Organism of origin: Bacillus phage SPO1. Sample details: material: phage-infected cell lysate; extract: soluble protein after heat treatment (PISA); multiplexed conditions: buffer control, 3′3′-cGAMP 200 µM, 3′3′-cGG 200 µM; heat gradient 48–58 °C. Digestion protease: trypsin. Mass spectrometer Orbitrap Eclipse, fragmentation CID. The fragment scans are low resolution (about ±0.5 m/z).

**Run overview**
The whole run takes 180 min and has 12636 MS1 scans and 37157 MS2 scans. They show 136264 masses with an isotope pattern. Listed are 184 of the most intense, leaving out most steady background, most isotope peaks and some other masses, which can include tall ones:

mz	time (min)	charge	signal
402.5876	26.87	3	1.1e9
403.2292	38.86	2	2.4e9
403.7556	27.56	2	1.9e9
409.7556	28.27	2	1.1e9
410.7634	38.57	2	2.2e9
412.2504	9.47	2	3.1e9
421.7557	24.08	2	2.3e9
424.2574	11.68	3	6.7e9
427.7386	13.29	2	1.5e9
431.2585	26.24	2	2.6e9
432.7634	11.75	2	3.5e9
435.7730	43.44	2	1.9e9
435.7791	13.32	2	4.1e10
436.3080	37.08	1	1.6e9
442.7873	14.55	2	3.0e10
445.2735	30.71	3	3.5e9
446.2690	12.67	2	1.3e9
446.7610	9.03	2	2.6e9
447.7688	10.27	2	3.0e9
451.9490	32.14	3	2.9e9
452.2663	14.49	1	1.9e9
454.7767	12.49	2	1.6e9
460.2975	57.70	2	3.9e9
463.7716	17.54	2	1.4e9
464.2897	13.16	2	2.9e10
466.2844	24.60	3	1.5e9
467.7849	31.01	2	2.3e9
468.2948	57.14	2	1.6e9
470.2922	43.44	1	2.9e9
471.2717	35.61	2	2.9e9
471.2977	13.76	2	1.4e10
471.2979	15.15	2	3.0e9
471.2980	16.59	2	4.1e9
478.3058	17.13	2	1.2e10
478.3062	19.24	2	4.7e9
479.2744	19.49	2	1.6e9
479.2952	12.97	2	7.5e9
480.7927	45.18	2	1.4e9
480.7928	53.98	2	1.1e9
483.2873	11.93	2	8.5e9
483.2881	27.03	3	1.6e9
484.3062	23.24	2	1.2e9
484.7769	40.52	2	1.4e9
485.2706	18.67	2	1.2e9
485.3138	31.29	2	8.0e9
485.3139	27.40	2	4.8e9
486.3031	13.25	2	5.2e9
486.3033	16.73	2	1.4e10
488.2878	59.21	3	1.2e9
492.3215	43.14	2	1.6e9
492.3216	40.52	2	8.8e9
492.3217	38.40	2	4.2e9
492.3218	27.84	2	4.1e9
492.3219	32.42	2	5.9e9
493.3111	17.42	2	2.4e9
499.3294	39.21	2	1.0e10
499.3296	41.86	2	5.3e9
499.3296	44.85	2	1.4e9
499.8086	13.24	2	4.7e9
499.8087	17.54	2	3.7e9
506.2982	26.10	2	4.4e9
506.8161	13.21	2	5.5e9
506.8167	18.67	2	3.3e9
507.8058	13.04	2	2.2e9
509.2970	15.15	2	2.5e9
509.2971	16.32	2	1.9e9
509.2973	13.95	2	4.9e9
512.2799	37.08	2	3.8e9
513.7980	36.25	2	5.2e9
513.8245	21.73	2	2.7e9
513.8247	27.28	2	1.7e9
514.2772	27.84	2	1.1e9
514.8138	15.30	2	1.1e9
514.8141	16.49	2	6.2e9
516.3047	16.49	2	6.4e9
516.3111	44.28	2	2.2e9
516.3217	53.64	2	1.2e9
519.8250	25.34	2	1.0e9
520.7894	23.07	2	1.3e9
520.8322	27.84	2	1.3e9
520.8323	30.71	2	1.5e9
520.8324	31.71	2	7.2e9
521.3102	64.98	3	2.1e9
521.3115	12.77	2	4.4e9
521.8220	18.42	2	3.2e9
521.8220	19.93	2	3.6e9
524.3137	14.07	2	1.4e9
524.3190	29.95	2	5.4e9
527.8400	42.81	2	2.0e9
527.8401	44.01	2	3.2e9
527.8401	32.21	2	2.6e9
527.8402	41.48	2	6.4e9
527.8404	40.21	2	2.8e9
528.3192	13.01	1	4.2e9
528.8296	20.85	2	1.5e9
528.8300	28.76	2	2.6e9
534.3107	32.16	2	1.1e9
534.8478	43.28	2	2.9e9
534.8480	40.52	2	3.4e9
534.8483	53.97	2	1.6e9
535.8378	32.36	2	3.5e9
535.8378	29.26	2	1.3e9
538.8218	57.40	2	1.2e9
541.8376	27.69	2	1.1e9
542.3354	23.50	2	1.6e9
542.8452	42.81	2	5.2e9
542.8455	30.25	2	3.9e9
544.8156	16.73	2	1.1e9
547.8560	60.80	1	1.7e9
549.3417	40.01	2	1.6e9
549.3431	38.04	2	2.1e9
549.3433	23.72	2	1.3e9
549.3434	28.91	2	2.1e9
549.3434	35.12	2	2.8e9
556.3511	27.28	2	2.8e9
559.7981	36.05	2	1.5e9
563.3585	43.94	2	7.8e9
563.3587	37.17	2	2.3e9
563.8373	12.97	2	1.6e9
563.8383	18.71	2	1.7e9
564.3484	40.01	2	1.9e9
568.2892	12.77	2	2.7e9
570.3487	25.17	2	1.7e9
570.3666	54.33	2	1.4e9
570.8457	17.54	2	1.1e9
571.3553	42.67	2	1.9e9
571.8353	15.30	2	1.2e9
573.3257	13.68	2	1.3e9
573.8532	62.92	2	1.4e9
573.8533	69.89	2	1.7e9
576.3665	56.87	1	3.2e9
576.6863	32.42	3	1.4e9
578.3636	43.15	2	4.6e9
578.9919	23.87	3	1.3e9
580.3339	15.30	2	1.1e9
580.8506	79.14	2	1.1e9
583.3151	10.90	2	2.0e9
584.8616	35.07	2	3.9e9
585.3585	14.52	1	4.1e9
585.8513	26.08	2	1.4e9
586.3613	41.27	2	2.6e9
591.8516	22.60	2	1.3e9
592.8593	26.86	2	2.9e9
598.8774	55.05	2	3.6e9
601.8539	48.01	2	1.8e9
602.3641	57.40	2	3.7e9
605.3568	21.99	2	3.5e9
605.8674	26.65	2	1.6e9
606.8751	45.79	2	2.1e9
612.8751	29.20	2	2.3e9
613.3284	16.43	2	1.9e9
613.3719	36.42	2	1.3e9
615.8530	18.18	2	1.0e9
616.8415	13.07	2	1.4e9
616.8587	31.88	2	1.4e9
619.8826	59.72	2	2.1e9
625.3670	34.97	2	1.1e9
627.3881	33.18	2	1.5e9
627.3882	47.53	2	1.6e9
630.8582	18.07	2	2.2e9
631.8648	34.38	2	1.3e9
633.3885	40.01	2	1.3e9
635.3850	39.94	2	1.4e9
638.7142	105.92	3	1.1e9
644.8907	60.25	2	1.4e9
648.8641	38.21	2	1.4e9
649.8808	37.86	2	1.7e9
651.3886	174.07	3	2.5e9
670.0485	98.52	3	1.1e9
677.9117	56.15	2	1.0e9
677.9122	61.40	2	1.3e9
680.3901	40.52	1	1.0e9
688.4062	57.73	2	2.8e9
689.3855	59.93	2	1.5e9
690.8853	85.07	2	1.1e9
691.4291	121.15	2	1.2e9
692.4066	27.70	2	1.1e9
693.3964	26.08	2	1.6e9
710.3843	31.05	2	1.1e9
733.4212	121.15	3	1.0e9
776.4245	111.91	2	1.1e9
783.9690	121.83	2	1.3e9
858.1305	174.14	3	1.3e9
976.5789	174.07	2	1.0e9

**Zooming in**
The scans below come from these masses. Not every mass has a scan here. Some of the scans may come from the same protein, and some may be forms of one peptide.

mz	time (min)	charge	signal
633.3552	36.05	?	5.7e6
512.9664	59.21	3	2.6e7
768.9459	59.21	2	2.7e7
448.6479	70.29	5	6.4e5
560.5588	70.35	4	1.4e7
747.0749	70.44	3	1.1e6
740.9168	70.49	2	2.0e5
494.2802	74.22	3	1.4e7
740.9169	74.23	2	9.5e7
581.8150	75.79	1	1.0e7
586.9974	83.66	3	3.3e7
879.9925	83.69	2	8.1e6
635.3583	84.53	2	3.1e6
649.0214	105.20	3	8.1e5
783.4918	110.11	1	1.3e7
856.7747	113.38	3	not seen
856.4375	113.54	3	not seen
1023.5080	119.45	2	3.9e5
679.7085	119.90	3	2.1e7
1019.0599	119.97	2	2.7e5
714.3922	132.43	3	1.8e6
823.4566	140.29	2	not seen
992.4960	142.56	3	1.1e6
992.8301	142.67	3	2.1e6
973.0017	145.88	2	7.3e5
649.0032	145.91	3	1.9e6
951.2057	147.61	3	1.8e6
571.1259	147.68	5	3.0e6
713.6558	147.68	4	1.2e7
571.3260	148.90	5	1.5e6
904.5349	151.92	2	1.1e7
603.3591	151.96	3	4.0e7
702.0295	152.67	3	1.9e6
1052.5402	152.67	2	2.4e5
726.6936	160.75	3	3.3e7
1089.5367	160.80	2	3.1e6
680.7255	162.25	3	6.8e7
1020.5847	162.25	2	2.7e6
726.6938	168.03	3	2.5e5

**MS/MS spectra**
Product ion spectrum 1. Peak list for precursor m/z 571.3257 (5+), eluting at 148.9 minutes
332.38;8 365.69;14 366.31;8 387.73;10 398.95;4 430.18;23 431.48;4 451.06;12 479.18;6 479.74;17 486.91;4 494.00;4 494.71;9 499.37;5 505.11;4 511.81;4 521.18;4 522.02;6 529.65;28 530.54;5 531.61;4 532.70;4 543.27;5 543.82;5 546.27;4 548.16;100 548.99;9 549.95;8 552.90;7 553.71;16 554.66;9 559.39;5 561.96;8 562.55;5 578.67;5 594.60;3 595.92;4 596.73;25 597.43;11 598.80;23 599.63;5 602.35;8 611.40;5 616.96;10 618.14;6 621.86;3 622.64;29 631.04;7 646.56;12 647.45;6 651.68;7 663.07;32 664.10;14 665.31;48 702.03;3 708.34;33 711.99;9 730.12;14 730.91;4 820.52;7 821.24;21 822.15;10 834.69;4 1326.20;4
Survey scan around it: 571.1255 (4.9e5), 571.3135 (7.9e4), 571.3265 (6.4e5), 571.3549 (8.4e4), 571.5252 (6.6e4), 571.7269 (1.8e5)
Candidate: [TMTpro]-LQALEQAEDLPM[Oxidation]PK[TMTpro]PDK[TMTpro] picked at isotope +1
Assignment confidence: 0.99
Other contenders: none
Fragment annotation:
y4^2: 548.16
y12^3: 665.31
b10^2: 708.34
y3: 663.07
b7^2: 529.65
y5^2: 596.73
b5^2: 430.18
b12-18^2: 821.24
y3 iso1: 664.10
b4^2: 365.69
b4: 730.12
y1: 451.06
b3: 616.96
b9^2: 651.68
b2: 546.27

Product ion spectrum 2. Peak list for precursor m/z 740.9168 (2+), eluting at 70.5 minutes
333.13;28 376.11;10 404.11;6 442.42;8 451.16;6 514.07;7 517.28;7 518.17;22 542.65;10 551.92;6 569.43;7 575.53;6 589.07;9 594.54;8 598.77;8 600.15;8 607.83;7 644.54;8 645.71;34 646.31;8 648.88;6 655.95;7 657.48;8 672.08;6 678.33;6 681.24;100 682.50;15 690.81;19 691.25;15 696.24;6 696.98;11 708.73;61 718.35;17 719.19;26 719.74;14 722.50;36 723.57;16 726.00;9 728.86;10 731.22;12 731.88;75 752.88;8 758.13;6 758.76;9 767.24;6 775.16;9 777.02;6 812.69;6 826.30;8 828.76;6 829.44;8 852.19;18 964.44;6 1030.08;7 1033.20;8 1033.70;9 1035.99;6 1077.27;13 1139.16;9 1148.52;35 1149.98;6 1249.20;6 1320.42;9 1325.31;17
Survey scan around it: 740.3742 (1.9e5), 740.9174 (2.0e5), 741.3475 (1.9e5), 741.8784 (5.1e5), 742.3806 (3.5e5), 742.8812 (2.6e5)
Candidate: [TMTpro]-VIGSGTTLDSAR
Assignment confidence: 0.90
Other contenders: none
Fragment annotation:
parent-18^2: 731.88
b9: 1148.52
y3: 333.13
b5: 718.35
y11: 1077.27
a1: 376.11
b8: 1033.70
b2: 517.28
y10: 964.44
b1: 404.11

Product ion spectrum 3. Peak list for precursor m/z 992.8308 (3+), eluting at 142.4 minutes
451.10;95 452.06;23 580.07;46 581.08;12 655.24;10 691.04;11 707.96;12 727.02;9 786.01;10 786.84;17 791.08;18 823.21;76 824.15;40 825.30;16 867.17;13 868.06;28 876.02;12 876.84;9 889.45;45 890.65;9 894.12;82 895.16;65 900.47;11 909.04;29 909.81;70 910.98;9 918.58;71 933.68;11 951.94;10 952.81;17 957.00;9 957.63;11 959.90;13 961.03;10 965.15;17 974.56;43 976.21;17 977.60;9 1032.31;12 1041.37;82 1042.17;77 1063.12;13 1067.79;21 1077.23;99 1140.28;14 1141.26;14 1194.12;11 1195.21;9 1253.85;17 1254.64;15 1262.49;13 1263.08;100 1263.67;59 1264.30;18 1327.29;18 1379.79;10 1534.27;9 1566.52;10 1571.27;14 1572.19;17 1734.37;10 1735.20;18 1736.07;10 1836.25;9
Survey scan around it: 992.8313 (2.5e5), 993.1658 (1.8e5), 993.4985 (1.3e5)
Candidate: [TMTpro]-NVNSGLSSTYDEYTFVADQEK[TMTpro] picked at isotope +1
Assignment confidence: 0.99
Other contenders: none
Fragment annotation:
b20^2: 1263.08
b17^2: 1077.23
y1: 451.10
y5: 894.12
b16^2: 1041.37
y4: 823.21
b14^2: 918.58
y2: 580.07
b6: 889.45
y4 iso1: 824.15
b13^2: 868.06
y1 iso1: 452.06
b17-18^2: 1067.79
b10: 1327.29
b7 or y6-17: 976.21
b20-18^2: 1253.85
y7: 1140.28
y2 iso1: 581.08
y3: 707.96
b16-18^2: 1032.31
b10-18^2: 655.24
y13^2: 957.00

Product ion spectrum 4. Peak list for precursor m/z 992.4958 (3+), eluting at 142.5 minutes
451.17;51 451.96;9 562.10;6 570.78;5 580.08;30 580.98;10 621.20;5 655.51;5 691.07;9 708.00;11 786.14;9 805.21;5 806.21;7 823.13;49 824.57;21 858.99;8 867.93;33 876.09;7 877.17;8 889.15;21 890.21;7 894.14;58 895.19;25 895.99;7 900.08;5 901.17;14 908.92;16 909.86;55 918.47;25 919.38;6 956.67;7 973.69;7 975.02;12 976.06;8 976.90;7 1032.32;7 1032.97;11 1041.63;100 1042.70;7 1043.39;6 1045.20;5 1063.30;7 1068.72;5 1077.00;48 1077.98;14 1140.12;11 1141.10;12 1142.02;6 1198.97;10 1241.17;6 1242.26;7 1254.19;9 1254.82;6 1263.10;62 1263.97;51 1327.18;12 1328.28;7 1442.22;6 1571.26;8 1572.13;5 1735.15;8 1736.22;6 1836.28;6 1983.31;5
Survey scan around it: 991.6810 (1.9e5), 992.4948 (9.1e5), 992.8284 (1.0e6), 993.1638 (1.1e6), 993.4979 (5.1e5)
Candidate: [TMTpro]-NVNSGLSSTYDEYTFVADQEK[TMTpro]
Assignment confidence: 0.99
Other contenders: none
Fragment annotation:
b16^2: 1041.63
b20^2: 1263.10
y5: 894.14
y1: 451.17
y4: 823.13
b17^2: 1077.00
b13^2: 867.93
y2: 580.08
y5 iso1: 895.19
b14^2: 918.47
y11^2: 824.57
b6: 889.15
b10: 1327.18
y3: 708.00
y2 iso1: 580.98
b19^2: 1198.97
y3-17 or a4: 691.07
b12^2: 786.14
b20-18^2 or b20-17^2: 1254.19
b12: 1571.26
y5-17: 877.17
y5-18: 876.09
b6 iso1: 890.21
y13^2: 956.67
y4-17: 806.21
b8: 1063.30
b10 iso1: 1328.28
b16-18^2: 1032.32
y2-18: 562.10
b11: 1442.22
b8-18: 1045.20
y7^2: 570.78
b12 iso1: 1572.13
y4-18: 805.21
y8^2: 621.20

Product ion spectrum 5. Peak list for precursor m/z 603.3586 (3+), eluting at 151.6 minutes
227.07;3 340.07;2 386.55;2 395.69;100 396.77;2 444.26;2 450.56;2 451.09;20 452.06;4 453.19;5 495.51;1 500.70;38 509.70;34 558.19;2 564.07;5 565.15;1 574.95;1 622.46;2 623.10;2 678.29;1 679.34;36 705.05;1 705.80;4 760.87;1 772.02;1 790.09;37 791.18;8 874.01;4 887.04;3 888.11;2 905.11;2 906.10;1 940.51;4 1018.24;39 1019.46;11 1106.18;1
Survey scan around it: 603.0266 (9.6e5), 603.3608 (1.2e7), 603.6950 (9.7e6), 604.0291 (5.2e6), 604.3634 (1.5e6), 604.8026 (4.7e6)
Candidate: [TMTpro]-EVLGDSLPELK[TMTpro]
Assignment confidence: 0.99
Other contenders: none
Fragment annotation:
y4^2: 395.69
b7: 1018.24
b7-18^2: 500.70
y4: 790.09
b10^2: 679.34
b7^2: 509.70
y1: 451.09
y4 iso1: 791.18
b6^2: 453.19
y2: 564.07
b6: 905.11
b9^2: 622.46
b6 iso1: 906.10
y2 iso1: 565.15

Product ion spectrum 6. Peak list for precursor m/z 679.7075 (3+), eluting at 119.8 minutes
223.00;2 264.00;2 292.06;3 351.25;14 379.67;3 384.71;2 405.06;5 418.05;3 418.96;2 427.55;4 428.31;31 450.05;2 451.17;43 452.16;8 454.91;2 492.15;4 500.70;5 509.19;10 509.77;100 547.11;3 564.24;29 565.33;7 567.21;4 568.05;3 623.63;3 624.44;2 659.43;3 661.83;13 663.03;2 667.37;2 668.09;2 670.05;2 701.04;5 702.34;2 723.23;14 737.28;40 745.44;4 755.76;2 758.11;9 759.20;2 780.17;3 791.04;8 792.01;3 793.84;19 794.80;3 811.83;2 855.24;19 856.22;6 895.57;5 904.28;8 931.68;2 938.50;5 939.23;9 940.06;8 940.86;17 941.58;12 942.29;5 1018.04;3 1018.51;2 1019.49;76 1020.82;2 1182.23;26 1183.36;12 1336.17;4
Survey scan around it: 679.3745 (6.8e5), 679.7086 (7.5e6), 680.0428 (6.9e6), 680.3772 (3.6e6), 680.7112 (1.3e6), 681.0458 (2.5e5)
Candidate: [TMTpro]-IEDELDYPGHIK[TMTpro]
Assignment confidence: 0.99
Other contenders: none
Fragment annotation:
y6^2: 509.77
b6: 1019.49
y1: 451.17
b10^2: 737.28
y5^2: 428.31
y2: 564.24
b7: 1182.23
y5: 855.24
b11^2: 793.84
y3^2: 351.25
b7 iso1: 1183.36
y4: 758.11
b4: 791.04
b5: 904.28
y1 iso1: 452.16
y2 iso1: 565.33
y5 iso1: 856.22
y3: 701.04
y7^2: 567.21
y8^2: 623.63
y4^2: 379.67
b4 iso1: 792.01
b1: 418.05
y6: 1018.51
y4 iso1: 759.20

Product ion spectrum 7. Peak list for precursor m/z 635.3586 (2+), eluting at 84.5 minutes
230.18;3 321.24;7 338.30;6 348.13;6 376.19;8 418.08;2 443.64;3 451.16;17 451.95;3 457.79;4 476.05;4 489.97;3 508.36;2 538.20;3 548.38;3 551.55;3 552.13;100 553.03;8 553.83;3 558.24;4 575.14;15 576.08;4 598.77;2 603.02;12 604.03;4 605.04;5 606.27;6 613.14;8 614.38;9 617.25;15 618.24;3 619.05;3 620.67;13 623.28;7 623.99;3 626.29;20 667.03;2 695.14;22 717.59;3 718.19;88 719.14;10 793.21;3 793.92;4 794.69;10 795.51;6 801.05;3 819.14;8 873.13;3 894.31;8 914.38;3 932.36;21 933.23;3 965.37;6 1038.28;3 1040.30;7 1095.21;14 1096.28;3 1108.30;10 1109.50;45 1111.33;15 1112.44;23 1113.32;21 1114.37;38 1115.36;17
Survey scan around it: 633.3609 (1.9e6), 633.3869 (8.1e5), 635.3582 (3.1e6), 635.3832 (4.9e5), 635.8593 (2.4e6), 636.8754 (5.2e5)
Candidate: [TMTpro]-ANLDTLYR
Assignment confidence: 0.99
Other contenders: none
Fragment annotation:
y4: 552.13
b4: 718.19
b6: 932.36
parent-18^2: 626.29
y3: 451.16
a3: 575.14
b7: 1095.21
b3: 603.02
b4 iso1: 719.14
b1: 376.19
y4 iso1: 553.03
b5: 819.14
y7: 894.31
a1: 348.13
b3 iso1: 604.03
b7 iso1: 1096.28
b6-18: 914.38
b6 iso1: 933.23
y5: 667.03

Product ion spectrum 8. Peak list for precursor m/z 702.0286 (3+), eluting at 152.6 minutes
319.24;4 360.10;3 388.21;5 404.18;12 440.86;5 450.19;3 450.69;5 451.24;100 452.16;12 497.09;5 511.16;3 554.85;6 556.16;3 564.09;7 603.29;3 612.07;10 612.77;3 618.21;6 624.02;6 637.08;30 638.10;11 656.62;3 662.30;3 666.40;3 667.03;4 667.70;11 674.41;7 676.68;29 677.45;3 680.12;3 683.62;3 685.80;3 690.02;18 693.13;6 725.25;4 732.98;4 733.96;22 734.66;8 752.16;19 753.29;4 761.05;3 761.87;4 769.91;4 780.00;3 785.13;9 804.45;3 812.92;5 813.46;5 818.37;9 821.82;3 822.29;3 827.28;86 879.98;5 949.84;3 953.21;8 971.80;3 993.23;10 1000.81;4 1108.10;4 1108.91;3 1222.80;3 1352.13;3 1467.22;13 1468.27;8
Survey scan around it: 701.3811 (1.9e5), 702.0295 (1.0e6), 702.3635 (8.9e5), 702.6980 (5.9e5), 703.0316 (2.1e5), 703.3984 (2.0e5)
Candidate: [TMTpro]-VTLDM[Oxidation]LDDEDWK[TMTpro]
Assignment confidence: 0.99
Other contenders: none
Fragment annotation:
y1: 451.24
b11^2: 827.28
y2: 637.08
b9^2: 676.68
y3: 752.16
b10: 1467.22
y1 iso1: 452.16
b1: 404.18
y2 iso1: 638.10
b9-18^2: 667.70
b6: 993.23
b8^2: 612.07
b11-18^2: 818.37
b10^2 or y9-18^2: 734.66
b10 iso1: 1468.27
b3: 618.21
b6^2: 497.09
y3 iso1: 753.29
y6^2: 556.16

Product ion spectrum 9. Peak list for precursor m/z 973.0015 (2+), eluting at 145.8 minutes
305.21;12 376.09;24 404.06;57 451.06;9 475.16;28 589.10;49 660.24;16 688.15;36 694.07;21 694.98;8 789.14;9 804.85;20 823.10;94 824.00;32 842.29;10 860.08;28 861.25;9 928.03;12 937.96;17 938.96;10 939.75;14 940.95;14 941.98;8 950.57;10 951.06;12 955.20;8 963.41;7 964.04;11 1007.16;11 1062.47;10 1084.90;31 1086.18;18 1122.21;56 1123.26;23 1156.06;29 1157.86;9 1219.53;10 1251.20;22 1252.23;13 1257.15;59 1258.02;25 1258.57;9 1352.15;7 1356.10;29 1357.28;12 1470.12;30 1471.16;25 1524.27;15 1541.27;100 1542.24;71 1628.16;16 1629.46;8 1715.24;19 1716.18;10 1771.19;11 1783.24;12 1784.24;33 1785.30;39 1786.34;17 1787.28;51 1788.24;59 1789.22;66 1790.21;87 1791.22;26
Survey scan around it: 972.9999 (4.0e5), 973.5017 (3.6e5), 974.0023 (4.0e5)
Candidate: [TMTpro]-VANVTAFDETFEAAR
Assignment confidence: 0.99
Other contenders: none
Fragment annotation:
y14: 1541.27
y7: 823.10
y14 iso1: 1542.24
y11: 1257.15
b1: 404.06
b8: 1122.21
b3: 589.10
b4: 688.15
y7 iso1: 824.00
y10: 1156.06
b6: 860.08
b2: 475.16
y11 iso1: 1258.02
a1: 376.09
b8 iso1: 1123.26
b9: 1251.20
y6: 694.07
y8: 937.96
a4: 660.24
b9 iso1: 1252.23
b7: 1007.16
parent-18^2: 964.04
y8 iso1: 938.96
b6-18: 842.29
b6 iso1: 861.25
b5: 789.14
y6 iso1: 694.98

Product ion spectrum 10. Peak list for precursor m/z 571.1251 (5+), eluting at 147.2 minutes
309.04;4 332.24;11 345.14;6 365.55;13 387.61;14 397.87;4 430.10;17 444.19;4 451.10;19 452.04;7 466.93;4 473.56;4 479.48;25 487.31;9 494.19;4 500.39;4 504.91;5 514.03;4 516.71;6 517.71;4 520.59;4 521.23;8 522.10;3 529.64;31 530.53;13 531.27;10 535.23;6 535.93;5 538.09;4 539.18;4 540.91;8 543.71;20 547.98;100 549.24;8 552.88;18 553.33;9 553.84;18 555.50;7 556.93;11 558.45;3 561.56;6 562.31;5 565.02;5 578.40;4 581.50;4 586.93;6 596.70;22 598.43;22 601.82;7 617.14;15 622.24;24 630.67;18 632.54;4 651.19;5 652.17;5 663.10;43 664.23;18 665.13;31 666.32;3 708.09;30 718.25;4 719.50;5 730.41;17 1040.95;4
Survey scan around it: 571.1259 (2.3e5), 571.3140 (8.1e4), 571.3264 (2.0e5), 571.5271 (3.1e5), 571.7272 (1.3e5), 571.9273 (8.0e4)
Candidate: [TMTpro]-LQALEQAEDLPM[Oxidation]PK[TMTpro]PDK[TMTpro]
Assignment confidence: 0.99
Other contenders: none
Fragment annotation:
y4^2 or y2-18: 547.98
y3: 663.10
y12^3: 665.13
b7^2: 529.64
y13^3 or b10^2: 708.09
y11^3: 622.24
y5^2: 596.70
y1: 451.10
y3 iso1: 664.23
b4: 730.41
b3: 617.14
y3^2: 332.24
y1 iso1: 452.04

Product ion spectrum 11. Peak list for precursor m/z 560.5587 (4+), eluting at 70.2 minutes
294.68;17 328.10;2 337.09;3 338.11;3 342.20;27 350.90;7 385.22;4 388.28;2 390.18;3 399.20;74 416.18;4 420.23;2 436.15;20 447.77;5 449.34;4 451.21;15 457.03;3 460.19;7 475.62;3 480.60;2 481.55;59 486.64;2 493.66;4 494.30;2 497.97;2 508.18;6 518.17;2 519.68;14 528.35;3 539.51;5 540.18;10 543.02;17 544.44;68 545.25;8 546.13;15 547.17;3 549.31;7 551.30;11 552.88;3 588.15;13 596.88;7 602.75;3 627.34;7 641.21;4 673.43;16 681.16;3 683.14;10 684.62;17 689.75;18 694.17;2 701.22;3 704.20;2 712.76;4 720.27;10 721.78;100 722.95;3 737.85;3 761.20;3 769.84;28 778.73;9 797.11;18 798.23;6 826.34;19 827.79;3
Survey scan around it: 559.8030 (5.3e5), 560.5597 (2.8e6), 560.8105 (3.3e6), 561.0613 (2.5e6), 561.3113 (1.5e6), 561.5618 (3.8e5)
Candidate: [TMTpro]-AGLHNPPM[Oxidation]DDAVIHK[TMTpro]
Assignment confidence: 0.99
Other contenders: none
Fragment annotation:
y10^2: 721.78
b5^2: 399.20
y10^3: 481.55
b12^2 or y11-18^2: 769.84
b4^2: 342.20
y5^2: 436.15
b13^2: 826.34
b5: 797.11
y2^2: 294.68
b10^2: 684.62
y9^2: 673.43
y1: 451.21
b3: 546.13
y11^3: 519.68
y2: 588.15
y7^2: 551.30
b11^2: 720.27
b4: 683.14
y11^2: 778.73
b5 iso1: 798.23
y3: 701.22
b3 iso1: 547.17
a3: 518.17

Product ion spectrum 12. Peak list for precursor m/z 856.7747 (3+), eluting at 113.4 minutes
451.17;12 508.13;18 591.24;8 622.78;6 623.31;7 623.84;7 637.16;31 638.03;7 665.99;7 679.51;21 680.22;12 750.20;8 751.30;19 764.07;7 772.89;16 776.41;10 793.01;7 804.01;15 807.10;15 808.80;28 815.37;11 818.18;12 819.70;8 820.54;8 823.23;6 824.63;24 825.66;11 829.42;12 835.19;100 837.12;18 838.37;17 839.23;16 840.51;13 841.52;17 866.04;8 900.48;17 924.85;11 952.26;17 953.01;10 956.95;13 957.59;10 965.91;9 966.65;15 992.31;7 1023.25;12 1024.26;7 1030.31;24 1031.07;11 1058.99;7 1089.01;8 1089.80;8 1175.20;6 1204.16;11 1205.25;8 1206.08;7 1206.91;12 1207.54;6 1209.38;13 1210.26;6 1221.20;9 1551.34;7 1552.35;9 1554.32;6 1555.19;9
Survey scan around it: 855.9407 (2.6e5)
Candidate: [TMTpro]-EM[Oxidation]VQAHGGDIWADSIEGK[TMTpro] picked at isotope +1
Assignment confidence: 0.99
Other contenders: none
Fragment annotation:
y3: 637.16
b12^2: 808.80
b16^2: 1030.31
b10^2: 679.51
y2: 508.13
y5: 837.12
b14-18^2: 900.48
y6: 952.26
b11^2: 772.89
y8: 1209.38
b15-18^2: 956.95
b3: 680.22
y7: 1023.25
y1: 451.17
y12^2: 776.41
b15^2: 965.91
y4: 750.20
b13^2: 866.04
y7 iso1: 1024.26
b9^2: 623.31
y3 iso1: 638.03
y8 iso1: 1210.26

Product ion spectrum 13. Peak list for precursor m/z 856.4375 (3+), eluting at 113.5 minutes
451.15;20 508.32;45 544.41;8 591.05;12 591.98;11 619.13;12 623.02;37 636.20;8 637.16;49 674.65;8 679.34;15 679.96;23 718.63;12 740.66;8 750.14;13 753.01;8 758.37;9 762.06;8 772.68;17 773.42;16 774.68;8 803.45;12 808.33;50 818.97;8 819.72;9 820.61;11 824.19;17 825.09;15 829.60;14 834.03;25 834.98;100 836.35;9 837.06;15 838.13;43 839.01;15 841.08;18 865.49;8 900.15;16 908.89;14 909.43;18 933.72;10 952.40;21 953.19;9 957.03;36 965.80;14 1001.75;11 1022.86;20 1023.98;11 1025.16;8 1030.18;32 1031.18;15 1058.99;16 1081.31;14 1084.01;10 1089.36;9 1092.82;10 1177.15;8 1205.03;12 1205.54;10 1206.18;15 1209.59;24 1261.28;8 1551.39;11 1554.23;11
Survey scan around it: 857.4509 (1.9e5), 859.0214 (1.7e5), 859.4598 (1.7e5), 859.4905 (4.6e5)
Candidate: [TMTpro]-EM[Oxidation]VQAHGGDIWADSIEGK[TMTpro]
Assignment confidence: 0.98
Other contenders: none
Fragment annotation:
b4 or b12^2: 808.33
y3: 637.16
y2: 508.32
b9^2: 623.02
b15-18^2: 957.03
b16^2: 1030.18
y8: 1209.59
b10^2: 679.96
y6: 952.40
y1: 451.15
b14^2: 909.43
b11^2: 772.68
b15^2: 965.80
y4: 750.14

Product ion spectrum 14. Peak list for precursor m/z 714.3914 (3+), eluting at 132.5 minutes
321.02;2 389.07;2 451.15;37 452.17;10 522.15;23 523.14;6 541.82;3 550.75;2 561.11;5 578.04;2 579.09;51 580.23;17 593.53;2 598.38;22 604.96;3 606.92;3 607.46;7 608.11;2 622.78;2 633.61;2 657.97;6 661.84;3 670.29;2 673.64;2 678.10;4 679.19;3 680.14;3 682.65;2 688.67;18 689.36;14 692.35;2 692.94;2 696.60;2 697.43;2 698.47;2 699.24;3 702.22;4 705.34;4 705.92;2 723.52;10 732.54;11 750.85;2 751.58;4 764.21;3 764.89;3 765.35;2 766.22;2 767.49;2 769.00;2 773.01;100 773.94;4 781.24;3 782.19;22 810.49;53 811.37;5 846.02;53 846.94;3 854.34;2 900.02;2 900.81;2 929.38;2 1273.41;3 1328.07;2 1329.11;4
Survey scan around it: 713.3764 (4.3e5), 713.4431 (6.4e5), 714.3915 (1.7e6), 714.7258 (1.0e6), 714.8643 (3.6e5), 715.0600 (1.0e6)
Candidate: [TMTpro]-SDVETYTLYSVGAK[TMTpro]
Assignment confidence: 0.85
Other contenders: none
Protein: Gp12.1 (12.1, B6V2P9)
Fragment annotation:
b11-18^2: 773.01
b12^2: 810.49
b13^2: 846.02
y3: 579.09
y1: 451.15
y2: 522.15
b11^2: 782.19
b8-18^2: 598.38
b9^2: 688.67
y3 iso1: 580.23
b10^2: 732.54
y1 iso1: 452.17
b8^2: 607.46
y2 iso1: 523.14
y3-18: 561.11
y4: 678.10
b7-18^2: 541.82

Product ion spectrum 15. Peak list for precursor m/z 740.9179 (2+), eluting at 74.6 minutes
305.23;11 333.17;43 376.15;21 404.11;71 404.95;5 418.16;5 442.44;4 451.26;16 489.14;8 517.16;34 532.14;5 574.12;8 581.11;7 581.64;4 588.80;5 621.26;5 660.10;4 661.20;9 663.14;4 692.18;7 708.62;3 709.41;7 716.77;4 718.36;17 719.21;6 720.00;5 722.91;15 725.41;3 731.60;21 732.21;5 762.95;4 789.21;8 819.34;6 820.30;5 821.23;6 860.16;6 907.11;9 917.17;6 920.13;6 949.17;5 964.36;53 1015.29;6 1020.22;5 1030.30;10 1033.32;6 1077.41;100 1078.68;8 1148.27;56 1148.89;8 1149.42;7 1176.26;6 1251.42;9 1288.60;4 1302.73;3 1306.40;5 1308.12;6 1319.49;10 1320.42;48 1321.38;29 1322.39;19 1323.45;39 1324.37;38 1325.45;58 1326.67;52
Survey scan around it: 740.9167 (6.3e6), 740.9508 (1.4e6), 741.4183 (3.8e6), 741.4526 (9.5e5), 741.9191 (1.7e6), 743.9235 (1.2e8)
Same precursor as scan 2, but 4 min later. Recurring here: that scan's b1, b2, b5, b8, b9, y3, y10 and y11.
Candidate: [TMTpro]-VIGSGTTLDSAR
Assignment confidence: 0.99
Other contenders: none
Fragment annotation:
y11: 1077.41
b1: 404.11
b9: 1148.27
y10: 964.36
y3: 333.17
b2: 517.16
a1: 376.15
parent-18^2: 731.60
b5: 718.36
b4: 661.20
y9: 907.11
b3: 574.12
a2: 489.14
b5 iso1: 719.21
b6: 819.34
b8: 1033.32
b11: 1306.40
b1 iso1: 404.95
b11-18: 1288.60

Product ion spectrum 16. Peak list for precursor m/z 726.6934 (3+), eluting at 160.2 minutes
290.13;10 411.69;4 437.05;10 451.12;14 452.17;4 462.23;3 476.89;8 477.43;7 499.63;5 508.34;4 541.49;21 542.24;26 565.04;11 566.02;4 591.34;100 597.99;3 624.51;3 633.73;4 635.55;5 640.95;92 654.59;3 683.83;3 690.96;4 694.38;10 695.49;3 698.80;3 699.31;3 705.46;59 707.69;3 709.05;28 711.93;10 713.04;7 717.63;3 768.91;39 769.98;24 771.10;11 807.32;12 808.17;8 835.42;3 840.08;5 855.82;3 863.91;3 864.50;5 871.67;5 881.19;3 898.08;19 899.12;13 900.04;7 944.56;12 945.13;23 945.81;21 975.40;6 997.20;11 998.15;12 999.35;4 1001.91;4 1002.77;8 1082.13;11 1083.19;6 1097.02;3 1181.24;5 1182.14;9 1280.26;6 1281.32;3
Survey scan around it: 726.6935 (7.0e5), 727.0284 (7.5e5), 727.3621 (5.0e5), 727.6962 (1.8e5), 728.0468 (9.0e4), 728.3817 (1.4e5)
Candidate: [TMTpro]-GFTTELEVVEGM[Oxidation]QFDR
Assignment confidence: 0.99
Other contenders: none
Fragment annotation:
b8^2: 591.34
b9^2: 640.95
b10^2: 705.46
y6: 768.91
y6 iso1: 769.98
b14^2: 945.13
y7: 898.08
y7 iso1: 899.12
b12^2: 807.32
y4: 565.04
y8: 997.20
b7: 1082.13
y2: 290.13
y3: 437.05
y5: 711.93
b15^2: 1002.77
b7 iso1: 1083.19
b5: 840.08
b8: 1181.24
y4 iso1: 566.02
y7-17: 881.19
y14^2: 835.42

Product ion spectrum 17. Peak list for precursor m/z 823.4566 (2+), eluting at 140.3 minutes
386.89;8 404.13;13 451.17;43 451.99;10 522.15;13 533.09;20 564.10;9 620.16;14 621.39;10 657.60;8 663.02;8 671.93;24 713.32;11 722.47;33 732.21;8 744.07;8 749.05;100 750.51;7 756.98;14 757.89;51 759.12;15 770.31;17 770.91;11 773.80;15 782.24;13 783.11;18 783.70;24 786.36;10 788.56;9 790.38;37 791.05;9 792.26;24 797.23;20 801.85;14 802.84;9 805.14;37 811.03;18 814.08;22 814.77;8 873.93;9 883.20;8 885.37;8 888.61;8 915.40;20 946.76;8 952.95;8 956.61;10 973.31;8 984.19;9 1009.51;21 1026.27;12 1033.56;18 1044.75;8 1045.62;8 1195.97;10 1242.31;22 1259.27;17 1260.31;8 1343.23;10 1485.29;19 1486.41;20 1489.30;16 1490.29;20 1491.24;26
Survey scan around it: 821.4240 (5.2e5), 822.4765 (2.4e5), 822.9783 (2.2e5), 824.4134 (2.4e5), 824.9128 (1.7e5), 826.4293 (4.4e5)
Candidate: [TMTpro]-VESPDQLADVLR
Assignment confidence: 0.90
Other contenders: none
Fragment annotation:
y11: 1242.31
b2: 533.09
y7-17: 797.23
b9: 1259.27
b3: 620.16
b1: 404.13
y9: 1026.27
b9 iso1: 1260.31
y3: 386.89

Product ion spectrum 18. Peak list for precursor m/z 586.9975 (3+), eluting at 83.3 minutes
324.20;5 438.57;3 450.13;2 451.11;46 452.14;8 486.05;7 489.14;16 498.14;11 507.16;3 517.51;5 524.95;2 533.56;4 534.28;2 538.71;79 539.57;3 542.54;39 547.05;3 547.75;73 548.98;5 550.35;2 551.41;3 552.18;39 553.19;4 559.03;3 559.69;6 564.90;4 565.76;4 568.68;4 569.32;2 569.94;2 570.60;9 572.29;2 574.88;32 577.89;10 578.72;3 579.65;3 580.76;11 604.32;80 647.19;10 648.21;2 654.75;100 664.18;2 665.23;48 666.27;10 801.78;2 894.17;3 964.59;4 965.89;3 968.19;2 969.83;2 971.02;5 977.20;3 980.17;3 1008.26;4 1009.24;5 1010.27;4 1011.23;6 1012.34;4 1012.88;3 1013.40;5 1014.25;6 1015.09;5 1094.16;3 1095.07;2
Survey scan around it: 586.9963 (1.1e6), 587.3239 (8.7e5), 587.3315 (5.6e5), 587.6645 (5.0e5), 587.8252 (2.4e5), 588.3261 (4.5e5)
Candidate: [TMTpro]-EM[Oxidation]PSETVLTK[TMTpro]
Assignment confidence: 0.98
Other contenders: none
Fragment annotation:
b9^2: 654.75
b8^2: 604.32
b7-18^2: 538.71
b7^2: 547.75
y3: 665.23
y1: 451.11
y2: 552.18
b6^2 or y6^2: 498.14
y3 iso1: 666.27
y3-18: 647.19
y1 iso1: 452.14
b5: 894.17
y3-18 iso1: 648.21

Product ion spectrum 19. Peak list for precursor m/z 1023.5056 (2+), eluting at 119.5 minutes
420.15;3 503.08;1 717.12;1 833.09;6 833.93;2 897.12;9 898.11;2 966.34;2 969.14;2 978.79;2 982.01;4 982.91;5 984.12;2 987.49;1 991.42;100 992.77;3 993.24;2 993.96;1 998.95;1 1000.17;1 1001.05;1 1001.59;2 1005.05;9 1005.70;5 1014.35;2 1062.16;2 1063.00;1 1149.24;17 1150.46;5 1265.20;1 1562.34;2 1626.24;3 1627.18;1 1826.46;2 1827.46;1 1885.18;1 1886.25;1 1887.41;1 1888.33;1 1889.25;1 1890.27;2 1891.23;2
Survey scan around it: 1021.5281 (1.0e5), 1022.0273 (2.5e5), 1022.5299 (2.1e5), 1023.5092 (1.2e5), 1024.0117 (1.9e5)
Candidate: [TMTpro]-DM[Oxidation]NTDSPTFTINLTR
Assignment confidence: 0.50
Other contenders: none
Protein: Gp12.1 (12.1, B6V2P9), if the peptide is right
Fragment annotation:
y10: 1149.24
b5: 897.12
b1: 420.15
parent-18^2: 1014.35
y9: 1062.16
b6-18: 966.34
b5 iso1: 898.11
y9 iso1: 1063.00
y4: 503.08

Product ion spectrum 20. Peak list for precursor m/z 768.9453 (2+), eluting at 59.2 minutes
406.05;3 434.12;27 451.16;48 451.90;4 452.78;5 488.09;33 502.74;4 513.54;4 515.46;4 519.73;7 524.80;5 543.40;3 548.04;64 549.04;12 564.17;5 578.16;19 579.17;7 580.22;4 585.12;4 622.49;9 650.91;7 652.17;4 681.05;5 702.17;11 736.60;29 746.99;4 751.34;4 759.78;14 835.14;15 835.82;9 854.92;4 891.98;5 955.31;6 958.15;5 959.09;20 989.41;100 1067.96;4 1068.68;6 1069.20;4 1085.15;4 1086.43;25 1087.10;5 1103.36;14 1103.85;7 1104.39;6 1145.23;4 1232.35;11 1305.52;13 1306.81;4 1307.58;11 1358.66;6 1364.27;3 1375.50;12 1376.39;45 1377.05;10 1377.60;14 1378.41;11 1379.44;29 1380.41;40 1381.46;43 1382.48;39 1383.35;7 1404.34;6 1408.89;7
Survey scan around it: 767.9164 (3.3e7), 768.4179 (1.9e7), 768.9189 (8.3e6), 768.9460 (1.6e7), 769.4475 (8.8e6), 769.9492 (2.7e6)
Candidate: [TMTpro]-ENPGPSSIK[TMTpro]
Assignment confidence: 0.90
Other contenders: none
Fragment annotation:
y7: 989.41
b2: 548.04
y1: 451.16
b1: 434.12
b8: 1086.43
parent-18^2: 759.78
y8: 1103.36
b2 iso1: 549.04
b4: 702.17
b7-18: 955.31
y2: 564.17
a1: 406.05

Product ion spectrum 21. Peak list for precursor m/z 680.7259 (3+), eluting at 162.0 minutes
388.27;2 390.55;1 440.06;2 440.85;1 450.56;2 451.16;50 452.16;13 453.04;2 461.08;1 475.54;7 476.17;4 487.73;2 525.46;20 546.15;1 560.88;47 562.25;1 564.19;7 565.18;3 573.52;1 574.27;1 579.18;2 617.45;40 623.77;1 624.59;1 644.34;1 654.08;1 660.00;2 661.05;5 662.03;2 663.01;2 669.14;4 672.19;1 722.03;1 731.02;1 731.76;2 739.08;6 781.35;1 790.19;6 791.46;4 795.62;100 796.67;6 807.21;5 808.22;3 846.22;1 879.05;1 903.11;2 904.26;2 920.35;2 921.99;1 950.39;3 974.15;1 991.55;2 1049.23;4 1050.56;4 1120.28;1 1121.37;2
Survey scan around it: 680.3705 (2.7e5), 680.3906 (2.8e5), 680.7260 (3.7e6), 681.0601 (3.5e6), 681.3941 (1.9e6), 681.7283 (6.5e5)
Candidate: [TMTpro]-M[Oxidation]EQAVAVAIENLK[TMTpro]
Assignment confidence: 0.99
Other contenders: none
Fragment annotation:
b12^2: 795.62
y1: 451.16
b8^2: 560.88
b9^2: 617.45
b7^2: 525.46
y2: 564.19
b6^2: 475.54
y4-17: 790.19
y4: 807.21
b7: 1049.23
y4 iso1: 808.22
y2 iso1: 565.18
b6: 950.39
y5: 920.35

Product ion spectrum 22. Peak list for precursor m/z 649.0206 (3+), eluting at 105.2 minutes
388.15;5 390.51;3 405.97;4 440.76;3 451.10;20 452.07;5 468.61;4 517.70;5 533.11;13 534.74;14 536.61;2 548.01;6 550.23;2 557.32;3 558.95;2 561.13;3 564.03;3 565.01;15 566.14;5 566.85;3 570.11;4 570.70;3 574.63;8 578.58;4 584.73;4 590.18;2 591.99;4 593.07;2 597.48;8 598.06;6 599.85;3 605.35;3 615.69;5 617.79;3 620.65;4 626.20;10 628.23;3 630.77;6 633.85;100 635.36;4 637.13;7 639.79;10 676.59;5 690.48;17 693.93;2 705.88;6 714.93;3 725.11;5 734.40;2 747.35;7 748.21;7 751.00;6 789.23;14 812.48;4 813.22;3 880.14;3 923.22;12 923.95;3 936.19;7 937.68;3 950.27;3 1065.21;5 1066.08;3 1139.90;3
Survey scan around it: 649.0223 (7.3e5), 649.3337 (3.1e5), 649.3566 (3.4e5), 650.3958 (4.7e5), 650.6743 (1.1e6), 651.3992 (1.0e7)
Candidate: [TMTpro]-TGGGLVFEEGENK[TMTpro]
Assignment confidence: 0.99
Other contenders: none
Fragment annotation:
y1: 451.10
b11^2: 690.48
y2: 565.01
b6: 789.23
b8^2: 533.11
b10^2: 626.20
b7: 936.19
y2 iso1: 566.14
y1 iso1: 452.07
b8: 1065.21
b1: 405.97
y7^2: 578.58
y5: 880.14
b8 iso1: 1066.08

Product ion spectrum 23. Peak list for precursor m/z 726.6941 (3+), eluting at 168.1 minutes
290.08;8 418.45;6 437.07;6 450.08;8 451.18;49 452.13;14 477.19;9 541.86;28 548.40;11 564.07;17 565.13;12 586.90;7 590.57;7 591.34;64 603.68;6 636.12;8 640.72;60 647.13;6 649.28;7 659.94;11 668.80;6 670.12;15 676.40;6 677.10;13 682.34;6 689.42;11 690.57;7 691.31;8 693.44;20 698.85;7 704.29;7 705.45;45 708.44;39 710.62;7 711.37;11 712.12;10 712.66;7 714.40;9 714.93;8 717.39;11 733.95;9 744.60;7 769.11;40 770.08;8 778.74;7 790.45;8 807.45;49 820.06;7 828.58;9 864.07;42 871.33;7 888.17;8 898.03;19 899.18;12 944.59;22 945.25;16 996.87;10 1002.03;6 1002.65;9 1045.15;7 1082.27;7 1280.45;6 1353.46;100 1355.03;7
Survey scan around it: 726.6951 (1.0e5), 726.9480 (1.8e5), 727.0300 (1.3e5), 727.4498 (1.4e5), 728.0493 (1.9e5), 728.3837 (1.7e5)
Same precursor as scan 16, but 8 min later. Shared peaks include scan 16's b12^2, b14^2, b15^2, y2, y3, y5, y6 and y7.
Candidate: [TMTpro]-GFTTELEVVEGM[Oxidation]QFDR
Assignment confidence: 0.90
Other contenders: none
Fragment annotation:
b8^2: 591.34
b9^2: 640.72
b12^2: 807.45
b10^2: 705.45
y6: 769.11
b7^2: 541.86
y7: 898.03
b14^2: 945.25
y11^2: 670.12
y7 iso1: 899.18
b4: 711.37
y5: 712.12
b15^2: 1002.65
b6^2: 477.19
b11^2: 733.95
y6 iso1: 770.08
y2: 290.08
b13^2: 871.33
b7: 1082.27
y3: 437.07
b9: 1280.45

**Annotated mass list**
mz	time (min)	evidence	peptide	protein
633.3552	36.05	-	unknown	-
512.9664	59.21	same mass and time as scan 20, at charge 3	[TMTpro]-ENPGPSSIK[TMTpro]	-
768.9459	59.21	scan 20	[TMTpro]-ENPGPSSIK[TMTpro]	-
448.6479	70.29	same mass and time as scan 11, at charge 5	[TMTpro]-AGLHNPPM[Oxidation]DDAVIHK[TMTpro]	-
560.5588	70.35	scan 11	[TMTpro]-AGLHNPPM[Oxidation]DDAVIHK[TMTpro]	-
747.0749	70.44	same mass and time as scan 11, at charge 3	[TMTpro]-AGLHNPPM[Oxidation]DDAVIHK[TMTpro]	-
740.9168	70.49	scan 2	[TMTpro]-VIGSGTTLDSAR	-
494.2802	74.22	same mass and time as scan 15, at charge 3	[TMTpro]-VIGSGTTLDSAR	-
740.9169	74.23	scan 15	[TMTpro]-VIGSGTTLDSAR	-
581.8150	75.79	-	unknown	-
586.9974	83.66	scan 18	[TMTpro]-EM[Oxidation]PSETVLTK[TMTpro]	-
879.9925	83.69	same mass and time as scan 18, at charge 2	[TMTpro]-EM[Oxidation]PSETVLTK[TMTpro]	-
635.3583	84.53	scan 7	[TMTpro]-ANLDTLYR	-
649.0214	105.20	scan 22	[TMTpro]-TGGGLVFEEGENK[TMTpro]	-
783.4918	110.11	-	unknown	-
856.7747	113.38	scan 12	[TMTpro]-EM[Oxidation]VQAHGGDIWADSIEGK[TMTpro] picked at isotope +1	-
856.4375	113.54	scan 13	[TMTpro]-EM[Oxidation]VQAHGGDIWADSIEGK[TMTpro]	-
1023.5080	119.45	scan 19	[TMTpro]-DM[Oxidation]NTDSPTFTINLTR (only a guess)	Gp12.1 (B6V2P9), if the peptide is right
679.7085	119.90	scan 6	[TMTpro]-IEDELDYPGHIK[TMTpro]	-
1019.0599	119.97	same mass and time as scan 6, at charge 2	[TMTpro]-IEDELDYPGHIK[TMTpro]	-
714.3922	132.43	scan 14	[TMTpro]-SDVETYTLYSVGAK[TMTpro]	Gp12.1 (B6V2P9)
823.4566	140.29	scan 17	[TMTpro]-VESPDQLADVLR	-
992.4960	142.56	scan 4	[TMTpro]-NVNSGLSSTYDEYTFVADQEK[TMTpro]	-
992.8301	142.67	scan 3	[TMTpro]-NVNSGLSSTYDEYTFVADQEK[TMTpro] picked at isotope +1	-
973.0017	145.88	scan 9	[TMTpro]-VANVTAFDETFEAAR	-
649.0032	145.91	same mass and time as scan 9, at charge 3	[TMTpro]-VANVTAFDETFEAAR	-
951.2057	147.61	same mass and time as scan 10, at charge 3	[TMTpro]-LQALEQAEDLPM[Oxidation]PK[TMTpro]PDK[TMTpro]	-
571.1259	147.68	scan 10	[TMTpro]-LQALEQAEDLPM[Oxidation]PK[TMTpro]PDK[TMTpro]	-
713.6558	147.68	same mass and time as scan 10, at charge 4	[TMTpro]-LQALEQAEDLPM[Oxidation]PK[TMTpro]PDK[TMTpro]	-
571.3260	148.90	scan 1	[TMTpro]-LQALEQAEDLPM[Oxidation]PK[TMTpro]PDK[TMTpro] picked at isotope +1	-
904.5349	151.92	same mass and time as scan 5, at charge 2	[TMTpro]-EVLGDSLPELK[TMTpro]	-
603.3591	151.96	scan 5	[TMTpro]-EVLGDSLPELK[TMTpro]	-
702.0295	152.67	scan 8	[TMTpro]-VTLDM[Oxidation]LDDEDWK[TMTpro]	-
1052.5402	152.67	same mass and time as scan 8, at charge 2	[TMTpro]-VTLDM[Oxidation]LDDEDWK[TMTpro]	-
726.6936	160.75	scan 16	[TMTpro]-GFTTELEVVEGM[Oxidation]QFDR	-
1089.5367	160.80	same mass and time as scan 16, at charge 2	[TMTpro]-GFTTELEVVEGM[Oxidation]QFDR	-
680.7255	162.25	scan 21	[TMTpro]-M[Oxidation]EQAVAVAIENLK[TMTpro]	-
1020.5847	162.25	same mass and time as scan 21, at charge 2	[TMTpro]-M[Oxidation]EQAVAVAIENLK[TMTpro]	-
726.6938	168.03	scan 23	[TMTpro]-GFTTELEVVEGM[Oxidation]QFDR	-